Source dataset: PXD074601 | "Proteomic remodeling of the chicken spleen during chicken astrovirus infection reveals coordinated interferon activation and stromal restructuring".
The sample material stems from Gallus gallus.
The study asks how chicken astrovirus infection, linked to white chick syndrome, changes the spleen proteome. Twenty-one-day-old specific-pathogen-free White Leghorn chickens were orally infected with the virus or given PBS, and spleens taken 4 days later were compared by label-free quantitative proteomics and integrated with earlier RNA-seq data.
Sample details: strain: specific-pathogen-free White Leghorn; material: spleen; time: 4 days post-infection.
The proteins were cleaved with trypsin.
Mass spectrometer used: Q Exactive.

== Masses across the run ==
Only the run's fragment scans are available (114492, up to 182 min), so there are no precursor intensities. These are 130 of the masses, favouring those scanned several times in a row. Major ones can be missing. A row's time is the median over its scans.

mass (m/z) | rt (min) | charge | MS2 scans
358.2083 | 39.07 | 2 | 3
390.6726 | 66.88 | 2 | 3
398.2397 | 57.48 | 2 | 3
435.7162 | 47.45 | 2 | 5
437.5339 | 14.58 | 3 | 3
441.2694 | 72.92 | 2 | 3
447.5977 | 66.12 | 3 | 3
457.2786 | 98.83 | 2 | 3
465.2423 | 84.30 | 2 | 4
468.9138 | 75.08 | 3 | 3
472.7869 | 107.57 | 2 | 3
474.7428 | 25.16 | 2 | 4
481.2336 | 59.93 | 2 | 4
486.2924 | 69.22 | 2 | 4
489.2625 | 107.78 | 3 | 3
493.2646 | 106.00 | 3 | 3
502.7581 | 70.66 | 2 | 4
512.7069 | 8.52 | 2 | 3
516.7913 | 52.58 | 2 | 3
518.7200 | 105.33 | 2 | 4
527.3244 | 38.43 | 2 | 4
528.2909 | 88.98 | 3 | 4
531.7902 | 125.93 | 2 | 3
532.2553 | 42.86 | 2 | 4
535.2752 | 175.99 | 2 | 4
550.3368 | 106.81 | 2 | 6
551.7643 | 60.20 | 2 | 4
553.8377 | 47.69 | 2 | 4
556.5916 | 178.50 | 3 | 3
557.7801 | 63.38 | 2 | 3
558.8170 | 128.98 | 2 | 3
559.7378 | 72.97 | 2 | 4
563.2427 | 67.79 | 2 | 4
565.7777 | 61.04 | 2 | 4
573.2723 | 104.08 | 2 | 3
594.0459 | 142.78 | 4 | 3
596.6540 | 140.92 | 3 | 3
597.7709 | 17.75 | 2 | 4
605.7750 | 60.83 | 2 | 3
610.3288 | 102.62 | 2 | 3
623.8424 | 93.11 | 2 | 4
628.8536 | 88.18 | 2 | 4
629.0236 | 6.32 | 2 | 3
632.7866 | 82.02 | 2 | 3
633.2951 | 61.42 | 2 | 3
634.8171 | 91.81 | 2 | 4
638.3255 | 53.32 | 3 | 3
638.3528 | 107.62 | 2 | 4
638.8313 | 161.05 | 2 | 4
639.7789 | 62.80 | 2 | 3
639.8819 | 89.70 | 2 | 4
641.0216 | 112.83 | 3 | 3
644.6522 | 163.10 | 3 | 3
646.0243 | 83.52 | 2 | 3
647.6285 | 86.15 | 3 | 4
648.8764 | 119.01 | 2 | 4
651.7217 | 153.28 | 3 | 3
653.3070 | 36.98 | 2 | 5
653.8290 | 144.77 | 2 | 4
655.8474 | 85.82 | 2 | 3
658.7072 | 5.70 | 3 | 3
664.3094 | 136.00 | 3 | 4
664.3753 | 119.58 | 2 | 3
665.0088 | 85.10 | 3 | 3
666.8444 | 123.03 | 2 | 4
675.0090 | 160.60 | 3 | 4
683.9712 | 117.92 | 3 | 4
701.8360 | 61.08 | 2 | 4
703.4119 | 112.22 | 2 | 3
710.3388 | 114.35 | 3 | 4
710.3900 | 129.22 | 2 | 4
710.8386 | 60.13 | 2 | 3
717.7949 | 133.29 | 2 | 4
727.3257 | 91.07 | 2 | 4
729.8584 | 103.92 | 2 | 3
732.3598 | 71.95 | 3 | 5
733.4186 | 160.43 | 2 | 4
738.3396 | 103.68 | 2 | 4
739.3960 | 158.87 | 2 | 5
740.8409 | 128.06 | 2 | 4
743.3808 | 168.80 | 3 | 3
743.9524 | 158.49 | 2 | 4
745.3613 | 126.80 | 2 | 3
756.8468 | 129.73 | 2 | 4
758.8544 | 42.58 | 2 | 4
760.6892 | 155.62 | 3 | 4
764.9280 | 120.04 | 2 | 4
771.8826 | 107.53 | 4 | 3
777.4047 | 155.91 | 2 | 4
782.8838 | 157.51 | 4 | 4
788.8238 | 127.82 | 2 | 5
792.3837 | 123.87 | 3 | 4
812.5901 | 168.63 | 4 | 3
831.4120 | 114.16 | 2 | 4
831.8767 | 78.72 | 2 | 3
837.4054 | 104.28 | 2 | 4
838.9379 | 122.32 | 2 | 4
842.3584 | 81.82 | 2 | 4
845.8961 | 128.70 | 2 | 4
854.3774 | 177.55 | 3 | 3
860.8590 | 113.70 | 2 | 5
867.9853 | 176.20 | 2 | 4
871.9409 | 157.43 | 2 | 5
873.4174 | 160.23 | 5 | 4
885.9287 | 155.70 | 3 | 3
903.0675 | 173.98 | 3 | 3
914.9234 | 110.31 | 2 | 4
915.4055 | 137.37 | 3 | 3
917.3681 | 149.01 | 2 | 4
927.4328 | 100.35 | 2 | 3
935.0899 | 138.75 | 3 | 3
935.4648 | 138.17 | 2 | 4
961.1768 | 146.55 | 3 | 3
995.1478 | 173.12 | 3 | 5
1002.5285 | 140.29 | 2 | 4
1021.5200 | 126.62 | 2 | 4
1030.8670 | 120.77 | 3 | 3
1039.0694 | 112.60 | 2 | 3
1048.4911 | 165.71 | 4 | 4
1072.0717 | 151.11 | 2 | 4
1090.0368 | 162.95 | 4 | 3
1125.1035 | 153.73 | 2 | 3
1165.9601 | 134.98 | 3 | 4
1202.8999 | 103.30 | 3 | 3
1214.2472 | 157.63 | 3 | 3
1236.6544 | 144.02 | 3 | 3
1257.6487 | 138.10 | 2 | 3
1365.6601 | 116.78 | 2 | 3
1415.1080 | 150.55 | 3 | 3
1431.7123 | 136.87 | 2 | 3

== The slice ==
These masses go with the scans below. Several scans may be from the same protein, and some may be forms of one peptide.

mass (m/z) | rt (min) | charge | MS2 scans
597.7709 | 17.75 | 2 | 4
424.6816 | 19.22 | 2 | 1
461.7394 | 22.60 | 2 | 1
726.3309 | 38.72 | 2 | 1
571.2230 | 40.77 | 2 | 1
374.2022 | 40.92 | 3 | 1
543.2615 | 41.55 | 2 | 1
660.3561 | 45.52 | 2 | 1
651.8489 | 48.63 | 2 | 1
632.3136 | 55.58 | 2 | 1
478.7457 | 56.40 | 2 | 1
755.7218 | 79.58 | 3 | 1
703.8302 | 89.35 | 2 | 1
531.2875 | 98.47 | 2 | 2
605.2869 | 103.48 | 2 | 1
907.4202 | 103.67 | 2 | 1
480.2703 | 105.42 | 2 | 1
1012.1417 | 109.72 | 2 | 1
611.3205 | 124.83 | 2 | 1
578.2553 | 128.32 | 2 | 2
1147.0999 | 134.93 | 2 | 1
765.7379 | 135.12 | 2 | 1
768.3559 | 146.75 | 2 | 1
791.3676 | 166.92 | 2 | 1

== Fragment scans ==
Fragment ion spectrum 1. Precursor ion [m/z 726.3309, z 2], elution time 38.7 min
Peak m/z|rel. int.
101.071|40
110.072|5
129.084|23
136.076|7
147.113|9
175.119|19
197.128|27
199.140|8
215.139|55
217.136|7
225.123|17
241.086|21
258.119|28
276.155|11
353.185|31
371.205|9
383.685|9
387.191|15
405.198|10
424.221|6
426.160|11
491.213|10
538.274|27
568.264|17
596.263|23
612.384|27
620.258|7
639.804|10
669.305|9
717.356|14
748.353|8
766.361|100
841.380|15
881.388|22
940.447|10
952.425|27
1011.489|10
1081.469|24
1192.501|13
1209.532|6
ID: EIQEADPTYEEK
Estimated probability: 99%
Ions assigned:
y1: 147.113
y2: 276.155
y3: 405.198
y4: 568.264
y5: 669.305
y6: 766.361
y6^2+: 383.685
y7: 881.388
y8: 952.425
y9: 1081.469
y10: 1209.532
y3-H2O: 387.191
y6-H2O: 748.353
y10-NH3: 1192.501
y10-H2O^2+: 596.263
b2-H2O: 225.123
b3-H2O: 353.185
a2: 215.139
PTYE internal: 491.213
PTYEE internal: 620.258
imm(Q): 101.071
imm(Y): 136.076
Likely also present: QQALAVSTDPEHR [z=2] - y1 175.119, y4 538.274, y7 841.380, y8 940.447, y9 1011.489

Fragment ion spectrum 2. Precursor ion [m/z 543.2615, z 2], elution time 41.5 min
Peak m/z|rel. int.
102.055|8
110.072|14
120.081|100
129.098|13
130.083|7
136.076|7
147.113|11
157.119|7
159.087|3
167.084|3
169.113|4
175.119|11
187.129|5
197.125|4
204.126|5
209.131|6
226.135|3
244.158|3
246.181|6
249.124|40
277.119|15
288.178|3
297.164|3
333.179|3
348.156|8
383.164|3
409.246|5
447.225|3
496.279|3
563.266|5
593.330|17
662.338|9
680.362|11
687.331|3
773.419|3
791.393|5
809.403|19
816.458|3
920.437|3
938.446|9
ID: FEESPSYVK
Estimated probability: 99%
Ions assigned:
y1: 147.113
y2: 246.181
y3: 409.246
y4: 496.279
y5: 593.330
y6: 680.362
y7: 809.403
y8: 938.446
b2: 277.119
y7-H2O: 791.393
y8-H2O: 920.437
a2: 249.124
PSY internal: 348.156
PSYV internal: 447.225
imm(E): 102.055
imm(F): 120.081
imm(Y): 136.076

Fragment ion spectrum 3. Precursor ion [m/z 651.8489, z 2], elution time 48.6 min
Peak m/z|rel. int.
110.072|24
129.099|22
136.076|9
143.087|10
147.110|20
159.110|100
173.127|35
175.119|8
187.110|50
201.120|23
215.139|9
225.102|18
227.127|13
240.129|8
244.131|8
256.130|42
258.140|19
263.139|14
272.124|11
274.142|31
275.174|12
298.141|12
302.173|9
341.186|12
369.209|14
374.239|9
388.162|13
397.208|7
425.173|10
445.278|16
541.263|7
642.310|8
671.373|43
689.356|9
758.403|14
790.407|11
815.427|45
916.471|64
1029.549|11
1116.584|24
ID: SVSLTGSPEAVQK
Estimated probability: 99%
Ions assigned:
y2: 275.174
y3: 374.239
y4: 445.278
y6: 671.373
y7: 758.403
y8: 815.427
y9: 916.471
y10: 1029.549
y11: 1116.584
b2: 187.110
b3: 274.142
y2-NH3: 258.140
b3-H2O: 256.130
b4-H2O: 369.209
a2: 159.110
LT internal: 215.139
PEA internal: 298.141
SLT internal: 302.173
PEAV internal: 397.208

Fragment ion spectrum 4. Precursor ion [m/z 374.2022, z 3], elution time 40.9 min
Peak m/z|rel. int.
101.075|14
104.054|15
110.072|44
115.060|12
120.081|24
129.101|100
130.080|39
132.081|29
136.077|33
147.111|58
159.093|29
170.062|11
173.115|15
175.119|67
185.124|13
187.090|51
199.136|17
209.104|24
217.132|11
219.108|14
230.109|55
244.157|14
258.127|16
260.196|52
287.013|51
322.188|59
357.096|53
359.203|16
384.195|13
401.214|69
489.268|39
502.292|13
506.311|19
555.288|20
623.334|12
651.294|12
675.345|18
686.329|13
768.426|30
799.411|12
ID: IAHIMGPPER
Estimated probability: 99%
Ions assigned:
y1: 175.119
y3: 401.214
y5: 555.288
y6: 686.329
y7: 799.411
b3: 322.188
b6: 623.334
imm(M): 104.054
imm(H): 110.072

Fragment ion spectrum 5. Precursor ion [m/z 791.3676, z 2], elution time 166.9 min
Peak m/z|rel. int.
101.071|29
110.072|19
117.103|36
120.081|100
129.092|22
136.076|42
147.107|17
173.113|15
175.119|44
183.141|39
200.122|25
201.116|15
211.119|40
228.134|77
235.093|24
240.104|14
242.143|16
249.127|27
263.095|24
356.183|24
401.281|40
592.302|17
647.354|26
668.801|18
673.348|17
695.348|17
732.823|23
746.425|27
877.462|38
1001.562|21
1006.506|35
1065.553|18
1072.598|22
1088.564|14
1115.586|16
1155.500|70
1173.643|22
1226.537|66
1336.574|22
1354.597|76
ID: VQQAC[Methylthio]EMVMDILR
Estimated probability: 99%
Ions assigned:
y1: 175.119
y5: 647.354
y6: 746.425
y7: 877.462
y8: 1006.506
y9: 1155.500
y10: 1226.537
y11: 1354.597
b2: 228.134
y11-H2O^2+: 668.801
y12-H2O^2+: 732.823
imm(Q): 101.071

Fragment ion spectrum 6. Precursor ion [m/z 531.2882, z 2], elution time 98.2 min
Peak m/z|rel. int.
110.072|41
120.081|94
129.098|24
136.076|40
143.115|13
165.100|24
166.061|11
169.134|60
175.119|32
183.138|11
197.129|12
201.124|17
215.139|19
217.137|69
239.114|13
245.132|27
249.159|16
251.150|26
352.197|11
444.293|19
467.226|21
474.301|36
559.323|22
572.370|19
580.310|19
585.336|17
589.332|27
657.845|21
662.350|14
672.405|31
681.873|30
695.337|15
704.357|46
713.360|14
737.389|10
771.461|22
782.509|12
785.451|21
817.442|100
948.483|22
ID: LMLDDIVSR
Estimated probability: 99%
Ions assigned:
y1: 175.119
y4: 474.301
y5: 589.332
y6: 704.357
y7: 817.442
y8: 948.483
b2: 245.132
a2: 217.137

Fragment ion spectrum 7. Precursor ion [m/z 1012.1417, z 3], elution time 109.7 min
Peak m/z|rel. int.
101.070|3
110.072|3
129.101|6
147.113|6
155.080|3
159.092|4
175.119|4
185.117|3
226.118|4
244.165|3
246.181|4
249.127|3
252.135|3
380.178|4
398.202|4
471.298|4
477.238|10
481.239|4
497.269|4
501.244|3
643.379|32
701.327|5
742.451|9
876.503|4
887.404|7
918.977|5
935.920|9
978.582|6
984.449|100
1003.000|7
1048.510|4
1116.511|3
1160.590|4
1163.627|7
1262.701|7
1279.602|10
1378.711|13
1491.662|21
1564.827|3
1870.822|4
ID: QAAQVATGGGPGAPPGPQPDYSAAWAEYYR picked at isotope +1
Estimated probability: 90%
Ions assigned:
y1: 175.119
y3: 501.244
y5: 701.327
y6: 887.404
y9: 1116.511
y12: 1491.662
y16: 1870.822
y16^2+: 935.920
y17^2+: 984.449
b5-NH3: 481.239
b13-H2O: 1048.510
a1: 101.070
GP internal: 155.080
PQ internal: 226.118
PPG internal: 252.135
imm(W): 159.092

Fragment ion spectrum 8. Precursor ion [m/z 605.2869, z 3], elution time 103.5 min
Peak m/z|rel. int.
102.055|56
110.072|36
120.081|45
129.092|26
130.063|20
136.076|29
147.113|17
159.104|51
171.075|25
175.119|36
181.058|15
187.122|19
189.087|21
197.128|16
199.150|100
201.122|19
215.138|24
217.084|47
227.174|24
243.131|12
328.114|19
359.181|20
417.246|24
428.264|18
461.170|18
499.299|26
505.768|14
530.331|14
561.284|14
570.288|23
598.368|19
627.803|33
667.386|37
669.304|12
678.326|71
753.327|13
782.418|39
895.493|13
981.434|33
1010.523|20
ID: ESEITDEDIDHILER
Estimated probability: 99%
Ions assigned:
y1: 175.119
y3: 417.246
y4: 530.331
y5: 667.386
y6: 782.418
y7: 895.493
y8: 1010.523
y8^2+: 505.768
y9^2+: 570.288
y10^2+: 627.803
y11^2+: 678.326
b2: 217.084
y9-H2O^2+: 561.284
b3-H2O: 328.114
a1: 102.055
a2: 189.087
IT-H2O internal: 197.128
IT internal: 215.138
IL internal: 227.174
imm(H): 110.072

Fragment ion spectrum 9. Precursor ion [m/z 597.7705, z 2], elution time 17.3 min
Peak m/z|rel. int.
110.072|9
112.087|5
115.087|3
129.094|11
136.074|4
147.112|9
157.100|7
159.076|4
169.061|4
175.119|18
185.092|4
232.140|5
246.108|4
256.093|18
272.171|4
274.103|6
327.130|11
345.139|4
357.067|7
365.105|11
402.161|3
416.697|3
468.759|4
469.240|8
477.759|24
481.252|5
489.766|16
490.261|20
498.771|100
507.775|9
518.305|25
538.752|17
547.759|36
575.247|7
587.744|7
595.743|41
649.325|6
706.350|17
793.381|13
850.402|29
ID: [Acetyl]-SGSAGSGGTTGSAR
Estimated probability: 90%
Ions assigned:
y1: 175.119
y7: 649.325
y8: 706.350
y9: 793.381
y10: 850.402
b3: 274.103
b4: 345.139
b5: 402.161
y10-H2O^2+: 416.697
b2-H2O: 169.061
b3-H2O: 256.093
b4-H2O: 327.130
a2: 159.076
a3: 246.108
imm(R-NH3): 112.087

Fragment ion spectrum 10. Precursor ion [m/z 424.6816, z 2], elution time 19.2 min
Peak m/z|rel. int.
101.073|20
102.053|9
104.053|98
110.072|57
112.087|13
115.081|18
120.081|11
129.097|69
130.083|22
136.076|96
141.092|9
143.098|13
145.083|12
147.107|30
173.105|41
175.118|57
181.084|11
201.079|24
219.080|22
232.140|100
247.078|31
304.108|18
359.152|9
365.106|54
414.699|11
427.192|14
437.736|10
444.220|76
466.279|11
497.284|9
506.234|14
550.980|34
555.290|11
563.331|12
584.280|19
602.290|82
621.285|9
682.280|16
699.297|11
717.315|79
ID: MDGTPDGR
Estimated probability: 99%
Ions assigned:
y1: 175.118
y2: 232.140
y4: 444.220
y6: 602.290
y7: 717.315
b2: 247.078
y4-NH3: 427.192
y6-H2O: 584.280
a2: 219.080
imm(M): 104.053
imm(R-NH3): 112.087

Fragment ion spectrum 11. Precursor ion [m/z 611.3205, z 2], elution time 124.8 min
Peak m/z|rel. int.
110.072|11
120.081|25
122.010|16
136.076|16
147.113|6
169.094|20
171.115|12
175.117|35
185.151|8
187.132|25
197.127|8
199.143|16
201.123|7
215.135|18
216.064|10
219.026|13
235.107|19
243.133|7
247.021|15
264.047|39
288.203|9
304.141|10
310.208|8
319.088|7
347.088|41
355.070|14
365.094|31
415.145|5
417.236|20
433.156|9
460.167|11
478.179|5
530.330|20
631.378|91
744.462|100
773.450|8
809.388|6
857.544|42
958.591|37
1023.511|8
ID: C[Methylthio]NTLITLIER
Estimated probability: 99%
Ions assigned:
y1: 175.117
y4: 530.330
y5: 631.378
y6: 744.462
y7: 857.544
y8: 958.591
b2: 264.047
b3: 365.094
b4: 478.179
b2-NH3: 247.021
b3-H2O: 347.088
b4-H2O: 460.167
a1: 122.010
IE internal: 243.133

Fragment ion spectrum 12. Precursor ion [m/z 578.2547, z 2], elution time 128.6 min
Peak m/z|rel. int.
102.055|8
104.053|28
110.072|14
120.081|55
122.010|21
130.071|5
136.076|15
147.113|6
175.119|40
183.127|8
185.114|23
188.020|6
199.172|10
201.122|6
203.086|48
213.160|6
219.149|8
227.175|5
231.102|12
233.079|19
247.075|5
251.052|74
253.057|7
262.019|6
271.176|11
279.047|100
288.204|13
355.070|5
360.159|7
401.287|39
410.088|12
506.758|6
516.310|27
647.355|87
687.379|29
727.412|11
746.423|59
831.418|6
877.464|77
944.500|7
Against scan 5, the neutral mass is about 426.23 Da lighter. Recurring here: that scan's y1, y5, y6 and y7.
ID: C[Methylthio]EMVMDILR
Estimated probability: 99%
Ions assigned:
y1: 175.119
y2: 288.204
y3: 401.287
y4: 516.310
y5: 647.355
y6: 746.423
y7: 877.464
b2: 279.047
b3: 410.088
y2-NH3: 271.176
a1: 122.010
a2: 251.052
IL internal: 227.175
MD internal: 247.075
EMV internal: 360.159
imm(E): 102.055
imm(M): 104.053

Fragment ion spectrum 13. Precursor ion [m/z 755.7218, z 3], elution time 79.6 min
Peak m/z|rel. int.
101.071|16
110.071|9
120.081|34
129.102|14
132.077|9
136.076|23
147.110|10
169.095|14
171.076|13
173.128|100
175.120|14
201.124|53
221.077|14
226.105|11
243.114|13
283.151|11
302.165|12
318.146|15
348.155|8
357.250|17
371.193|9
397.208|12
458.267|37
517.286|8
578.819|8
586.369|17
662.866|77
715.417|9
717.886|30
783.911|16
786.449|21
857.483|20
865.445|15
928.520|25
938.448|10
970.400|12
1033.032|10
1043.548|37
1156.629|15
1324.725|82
ID: TVTSFYNQPAIDAAAEKPSVR
Estimated probability: 99%
Ions assigned:
y1: 175.120
y4: 458.267
y5: 586.369
y6: 715.417
y7: 786.449
y8: 857.483
y9: 928.520
y10: 1043.548
y11: 1156.629
y11^2+: 578.819
y13: 1324.725
y13^2+: 662.866
y15^2+: 783.911
y16^2+: 865.445
y19^2+: 1033.032
b2: 201.124
b3: 302.165
y14-H2O^2+: 717.886
b4-H2O: 371.193
a2: 173.128
PA internal: 169.095
PAID internal: 397.208
imm(Q): 101.071
imm(F): 120.081
imm(Y): 136.076

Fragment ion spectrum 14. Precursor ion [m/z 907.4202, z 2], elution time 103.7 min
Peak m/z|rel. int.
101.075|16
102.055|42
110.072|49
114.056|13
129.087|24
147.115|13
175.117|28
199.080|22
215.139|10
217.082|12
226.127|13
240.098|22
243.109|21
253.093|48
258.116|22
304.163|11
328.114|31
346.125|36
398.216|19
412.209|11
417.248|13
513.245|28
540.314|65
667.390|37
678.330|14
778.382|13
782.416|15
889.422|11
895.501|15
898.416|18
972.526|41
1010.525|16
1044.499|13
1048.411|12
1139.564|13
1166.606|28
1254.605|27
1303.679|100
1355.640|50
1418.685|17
Same neutral mass as scan 8, at another charge and at about the same time. Shared peaks include scan 8's b2, y1, y3, y5, y6, y7, y8 and y11^2+.
ID: ESEITDEDIDHILER
Estimated probability: 90%
Ions assigned:
y1: 175.117
y2: 304.163
y3: 417.248
y5: 667.390
y6: 782.416
y7: 895.501
y8: 1010.525
y9: 1139.564
y10: 1254.605
y11: 1355.640
y11^2+: 678.330
b2: 217.082
b3: 346.125
b3-H2O: 328.114
a1: 102.055
parent-H2O^2+: 898.416
IT internal: 215.139
DH internal: 253.093
imm(H): 110.072

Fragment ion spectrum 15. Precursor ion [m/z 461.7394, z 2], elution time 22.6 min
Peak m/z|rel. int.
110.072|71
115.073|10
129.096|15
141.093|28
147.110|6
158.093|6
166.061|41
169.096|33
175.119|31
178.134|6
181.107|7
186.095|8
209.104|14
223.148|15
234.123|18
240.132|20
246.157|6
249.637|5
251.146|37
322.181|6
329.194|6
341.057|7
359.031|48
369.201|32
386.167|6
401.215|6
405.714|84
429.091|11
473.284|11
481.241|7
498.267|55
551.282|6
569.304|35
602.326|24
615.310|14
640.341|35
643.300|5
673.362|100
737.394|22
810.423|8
ID: GGAPAAPPER
Estimated probability: 99%
Ions assigned:
y1: 175.119
y3: 401.215
y4: 498.267
y5: 569.304
y6: 640.341
y7: 737.394
y7^2+: 369.201
y4-NH3: 481.241
a3: 158.093
APA internal: 240.132

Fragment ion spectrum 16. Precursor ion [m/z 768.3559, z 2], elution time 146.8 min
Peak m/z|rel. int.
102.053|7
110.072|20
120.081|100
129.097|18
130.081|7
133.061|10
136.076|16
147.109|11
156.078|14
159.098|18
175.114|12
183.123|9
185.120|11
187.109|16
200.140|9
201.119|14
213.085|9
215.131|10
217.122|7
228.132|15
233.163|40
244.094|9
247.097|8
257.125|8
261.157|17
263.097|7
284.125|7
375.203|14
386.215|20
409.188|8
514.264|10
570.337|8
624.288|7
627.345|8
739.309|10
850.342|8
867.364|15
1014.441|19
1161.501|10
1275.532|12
ID: FLNFFQDNTC[Methylthio]LK
Estimated probability: 99%
Ions assigned:
y3: 409.188
y5: 624.288
y6: 739.309
y7: 867.364
y8: 1014.441
y9: 1161.501
y10: 1275.532
b2: 261.157
b3: 375.203
y7-NH3: 850.342
a2: 233.163
LN-CO internal: 200.140
LN internal: 228.132
imm(F): 120.081

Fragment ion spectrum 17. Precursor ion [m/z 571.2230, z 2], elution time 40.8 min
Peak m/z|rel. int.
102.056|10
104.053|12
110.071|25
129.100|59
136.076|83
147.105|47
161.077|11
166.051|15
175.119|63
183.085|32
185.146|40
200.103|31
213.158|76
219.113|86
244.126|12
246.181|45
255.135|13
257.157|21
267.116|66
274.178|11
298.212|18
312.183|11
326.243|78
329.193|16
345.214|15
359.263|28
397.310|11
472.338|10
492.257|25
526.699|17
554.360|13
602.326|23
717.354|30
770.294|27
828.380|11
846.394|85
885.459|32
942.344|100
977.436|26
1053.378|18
ID: AQGDC[Methylthio]EYGPR
Estimated probability: 99%
Ions assigned:
y1: 175.119
y3: 329.193
y4: 492.257
y6: 770.294
y8: 942.344
b2: 200.103
y9-NH3: 1053.378
y9-H2O^2+: 526.699
imm(E): 102.056
imm(Y): 136.076

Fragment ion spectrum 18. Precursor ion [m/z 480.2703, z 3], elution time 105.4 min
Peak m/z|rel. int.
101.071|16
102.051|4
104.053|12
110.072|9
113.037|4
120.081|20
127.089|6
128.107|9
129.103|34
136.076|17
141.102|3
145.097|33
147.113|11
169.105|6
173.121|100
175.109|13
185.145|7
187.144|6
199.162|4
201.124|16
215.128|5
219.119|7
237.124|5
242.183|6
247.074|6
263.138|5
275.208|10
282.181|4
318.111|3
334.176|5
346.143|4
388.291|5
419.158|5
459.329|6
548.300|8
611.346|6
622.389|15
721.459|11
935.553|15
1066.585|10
ID: no confident match

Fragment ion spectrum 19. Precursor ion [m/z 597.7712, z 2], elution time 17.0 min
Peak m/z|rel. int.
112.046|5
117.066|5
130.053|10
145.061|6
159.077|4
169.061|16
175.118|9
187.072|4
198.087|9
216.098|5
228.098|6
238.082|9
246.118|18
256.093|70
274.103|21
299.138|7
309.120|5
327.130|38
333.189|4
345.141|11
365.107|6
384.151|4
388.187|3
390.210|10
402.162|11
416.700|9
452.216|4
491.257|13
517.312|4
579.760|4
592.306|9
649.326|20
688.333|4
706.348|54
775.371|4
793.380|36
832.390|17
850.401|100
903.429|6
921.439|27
The same precursor as scan 9 and at about the same time. Shared peaks include that scan's b3, b4, b5, y1, y7, y8, y9 and y10.
ID: [Acetyl]-SGSAGSGGTTGSAR
Estimated probability: 99%
Ions assigned:
y1: 175.118
y3: 333.189
y4: 390.210
y5: 491.257
y6: 592.306
y7: 649.326
y8: 706.348
y9: 793.380
y10: 850.401
y11: 921.439
b2: 187.072
b3: 274.103
b4: 345.141
b5: 402.162
y8-H2O: 688.333
y9-H2O: 775.371
y9-H2O^2+: 388.187
y10-H2O: 832.390
y10-H2O^2+: 416.700
y11-H2O: 903.429
y11-H2O^2+: 452.216
b2-H2O: 169.061
b3-H2O: 256.093
b4-H2O: 327.130
b5-H2O: 384.151
a2: 159.077
GS-CO internal: 117.066
GS internal: 145.061
GSA-H2O internal: 198.087
GSA internal: 216.098

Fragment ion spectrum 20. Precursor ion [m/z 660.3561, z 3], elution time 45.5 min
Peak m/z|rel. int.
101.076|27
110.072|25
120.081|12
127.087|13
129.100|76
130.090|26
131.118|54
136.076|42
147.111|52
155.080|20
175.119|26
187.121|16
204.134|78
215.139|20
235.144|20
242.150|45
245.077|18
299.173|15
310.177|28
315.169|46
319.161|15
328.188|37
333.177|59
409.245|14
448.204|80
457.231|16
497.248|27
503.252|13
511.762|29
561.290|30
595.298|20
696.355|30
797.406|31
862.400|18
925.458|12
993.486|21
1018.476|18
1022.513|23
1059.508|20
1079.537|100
ID: not identified

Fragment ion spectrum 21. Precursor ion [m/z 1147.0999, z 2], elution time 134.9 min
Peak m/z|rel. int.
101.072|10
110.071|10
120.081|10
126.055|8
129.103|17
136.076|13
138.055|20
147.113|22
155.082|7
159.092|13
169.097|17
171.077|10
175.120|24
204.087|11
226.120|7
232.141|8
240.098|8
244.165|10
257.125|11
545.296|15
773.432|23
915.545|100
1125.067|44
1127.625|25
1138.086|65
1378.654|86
ID: STTVTEEYRVPDGMVGLIIGR
Estimated probability: 90%
Ions assigned:
y1: 175.120
y2: 232.141
y9: 915.545
y11: 1127.625
y14^2+: 773.432
b12: 1378.654
b2-H2O: 171.077
parent-H2O^2+: 1138.086
imm(Y): 136.076

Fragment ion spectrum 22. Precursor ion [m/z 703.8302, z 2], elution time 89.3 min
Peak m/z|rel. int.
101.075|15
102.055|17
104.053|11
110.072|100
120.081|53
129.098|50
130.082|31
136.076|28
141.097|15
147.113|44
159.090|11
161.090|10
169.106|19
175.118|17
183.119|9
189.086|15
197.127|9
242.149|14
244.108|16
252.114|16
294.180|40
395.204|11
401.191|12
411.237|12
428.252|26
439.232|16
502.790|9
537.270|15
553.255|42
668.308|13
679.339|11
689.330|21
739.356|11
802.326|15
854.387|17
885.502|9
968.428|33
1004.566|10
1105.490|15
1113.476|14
ID: STLHNWMNEFK
Estimated probability: 99%
Ions assigned:
y1: 147.113
y2: 294.180
y4: 537.270
y5: 668.308
y6: 854.387
y7: 968.428
y8: 1105.490
y8^2+: 553.255
b2: 189.086
b4: 439.232
b6: 739.356
b9: 1113.476
a2: 161.090
a4: 411.237
imm(E): 102.055
imm(M): 104.053
imm(H): 110.072
imm(F): 120.081
imm(W): 159.090

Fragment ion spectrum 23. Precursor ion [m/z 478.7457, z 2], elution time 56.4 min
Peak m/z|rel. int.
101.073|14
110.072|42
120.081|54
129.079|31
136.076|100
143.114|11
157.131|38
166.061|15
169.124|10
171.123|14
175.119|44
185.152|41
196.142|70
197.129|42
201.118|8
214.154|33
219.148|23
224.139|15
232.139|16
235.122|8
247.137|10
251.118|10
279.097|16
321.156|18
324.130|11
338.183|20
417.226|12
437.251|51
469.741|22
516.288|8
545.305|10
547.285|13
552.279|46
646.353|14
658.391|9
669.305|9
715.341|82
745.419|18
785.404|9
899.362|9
ID: QIYDVYR
Estimated probability: 99%
Ions assigned:
y1: 175.119
y2: 338.183
y3: 437.251
y4: 552.279
y5: 715.341
y2-NH3: 321.156
b2-H2O: 224.139
a2: 214.154
parent-H2O^2+: 469.741
YD internal: 279.097
imm(Y): 136.076

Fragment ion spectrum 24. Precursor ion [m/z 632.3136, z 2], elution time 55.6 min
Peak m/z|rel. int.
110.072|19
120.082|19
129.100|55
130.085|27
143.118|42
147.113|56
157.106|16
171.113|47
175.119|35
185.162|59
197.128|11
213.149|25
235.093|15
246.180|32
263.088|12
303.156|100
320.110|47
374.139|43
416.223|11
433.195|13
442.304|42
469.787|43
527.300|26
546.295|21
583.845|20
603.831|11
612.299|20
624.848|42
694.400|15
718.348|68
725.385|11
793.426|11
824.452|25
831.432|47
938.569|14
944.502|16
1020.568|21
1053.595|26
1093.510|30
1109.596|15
ID: AVC[Methylthio]LIGDKDQR
Estimated probability: 99%
Ions assigned:
y1: 175.119
y4: 546.295
y6: 718.348
y7: 831.432
y7^2+: 416.223
y9: 1093.510
b2: 171.113
b3: 320.110
b4: 433.195
a2: 143.118

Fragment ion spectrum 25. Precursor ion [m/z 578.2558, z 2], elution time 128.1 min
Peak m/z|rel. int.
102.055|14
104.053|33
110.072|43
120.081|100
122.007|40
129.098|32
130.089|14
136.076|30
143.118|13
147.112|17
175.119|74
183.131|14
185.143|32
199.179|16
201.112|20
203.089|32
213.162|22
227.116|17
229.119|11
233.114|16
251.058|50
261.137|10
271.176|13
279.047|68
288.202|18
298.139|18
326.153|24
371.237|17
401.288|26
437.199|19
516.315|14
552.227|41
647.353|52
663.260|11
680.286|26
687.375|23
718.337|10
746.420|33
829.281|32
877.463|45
Same precursor as scan 12. Shared peaks include that scan's b2, y1, y2, y3, y4, y5, y6 and y7.
ID: C[Methylthio]EMVMDILR
Estimated probability: 99%
Ions assigned:
y1: 175.119
y2: 288.202
y3: 401.288
y4: 516.315
y5: 647.353
y6: 746.420
y7: 877.463
b2: 279.047
y2-NH3: 271.176
imm(E): 102.055
imm(M): 104.053

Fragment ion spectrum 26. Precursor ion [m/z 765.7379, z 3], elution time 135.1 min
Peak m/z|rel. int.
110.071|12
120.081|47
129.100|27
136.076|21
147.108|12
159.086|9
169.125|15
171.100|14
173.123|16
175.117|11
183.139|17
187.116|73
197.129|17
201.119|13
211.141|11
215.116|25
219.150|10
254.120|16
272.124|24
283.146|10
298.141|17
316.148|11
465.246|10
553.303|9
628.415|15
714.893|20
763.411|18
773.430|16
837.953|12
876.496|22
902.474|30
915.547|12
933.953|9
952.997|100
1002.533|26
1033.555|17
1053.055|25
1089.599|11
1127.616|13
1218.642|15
ID: STTVTEEYRVPDGMVGLIIGR picked at isotope +2
Estimated probability: 99%
Ions assigned:
y1: 175.117
y6: 628.415
y9: 915.547
y11: 1127.616
y14^2+: 773.430
y15^2+: 837.953
y16^2+: 902.474
y17^2+: 952.997
y18^2+: 1002.533
y19^2+: 1053.055
y2-NH3: 215.116
b3-H2O: 272.124
VP internal: 197.129
imm(Y): 136.076

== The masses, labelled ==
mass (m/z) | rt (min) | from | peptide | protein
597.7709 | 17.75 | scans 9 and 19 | [Acetyl]-SGSAGSGGTTGSAR | EIF4A3
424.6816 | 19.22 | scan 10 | MDGTPDGR | SMARCA5
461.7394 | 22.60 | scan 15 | GGAPAAPPER | KHSRP
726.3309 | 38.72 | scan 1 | EIQEADPTYEEK | SMARCA5
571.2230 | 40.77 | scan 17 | AQGDC[Methylthio]EYGPR | KHSRP
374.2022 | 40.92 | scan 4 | IAHIMGPPER | KHSRP
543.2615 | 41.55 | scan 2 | FEESPSYVK | SMARCA5
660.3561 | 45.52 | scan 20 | unknown | -
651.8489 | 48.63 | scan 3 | SVSLTGSPEAVQK | KHSRP
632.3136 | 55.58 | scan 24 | AVC[Methylthio]LIGDKDQR | SMARCA5
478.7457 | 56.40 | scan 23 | QIYDVYR | EIF4A3
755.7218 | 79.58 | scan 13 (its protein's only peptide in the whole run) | TVTSFYNQPAIDAAAEKPSVR | BCKDK (rests on one peptide)
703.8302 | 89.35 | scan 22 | STLHNWMNEFK | SMARCA5
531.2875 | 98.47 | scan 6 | LMLDDIVSR | KHSRP
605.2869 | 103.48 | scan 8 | ESEITDEDIDHILER | SMARCA5
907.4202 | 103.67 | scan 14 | ESEITDEDIDHILER | SMARCA5
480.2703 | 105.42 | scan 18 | unknown | -
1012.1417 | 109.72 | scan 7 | QAAQVATGGGPGAPPGPQPDYSAAWAEYYR picked at isotope +1 | KHSRP
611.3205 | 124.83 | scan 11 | C[Methylthio]NTLITLIER | SMARCA5
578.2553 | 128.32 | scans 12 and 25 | C[Methylthio]EMVMDILR | KHSRP
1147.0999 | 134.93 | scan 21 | STTVTEEYRVPDGMVGLIIGR | KHSRP
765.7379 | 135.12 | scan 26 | STTVTEEYRVPDGMVGLIIGR picked at isotope +2 | KHSRP
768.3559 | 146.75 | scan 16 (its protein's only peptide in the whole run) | FLNFFQDNTC[Methylthio]LK | GFRA1 (rests on one peptide)
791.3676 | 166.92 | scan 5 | VQQAC[Methylthio]EMVMDILR | KHSRP

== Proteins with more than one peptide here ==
- Scans 1, 2, 8, 10, 11, 14, 22 and 24: 7 peptides of SNF2 related chromatin remodeling ATPase 5 (SMARCA5, A0A8V0Y5Z2). These scans cover residues 57-68, 153-161, 224-234, 242-252, 651-665, 986-995 and 1023-1030 of its 1038 residues.
- Scans 3, 4, 5, 6, 7, 12, 15, 17, 21, 25 and 26: 9 peptides of Far upstream element-binding protein 2 (KHSRP, Q8UVD9). These scans cover residues 141-160, 206-226, 255-267, 270-278, 355-367, 432-441 and 713-742 of its 769 residues.
- Scans 9, 19 and 23: 2 peptides of Eukaryotic initiation factor 4A-III (EIF4A3, Q5ZM36). These scans cover residues 2-15 and 201-207 of its 412 residues.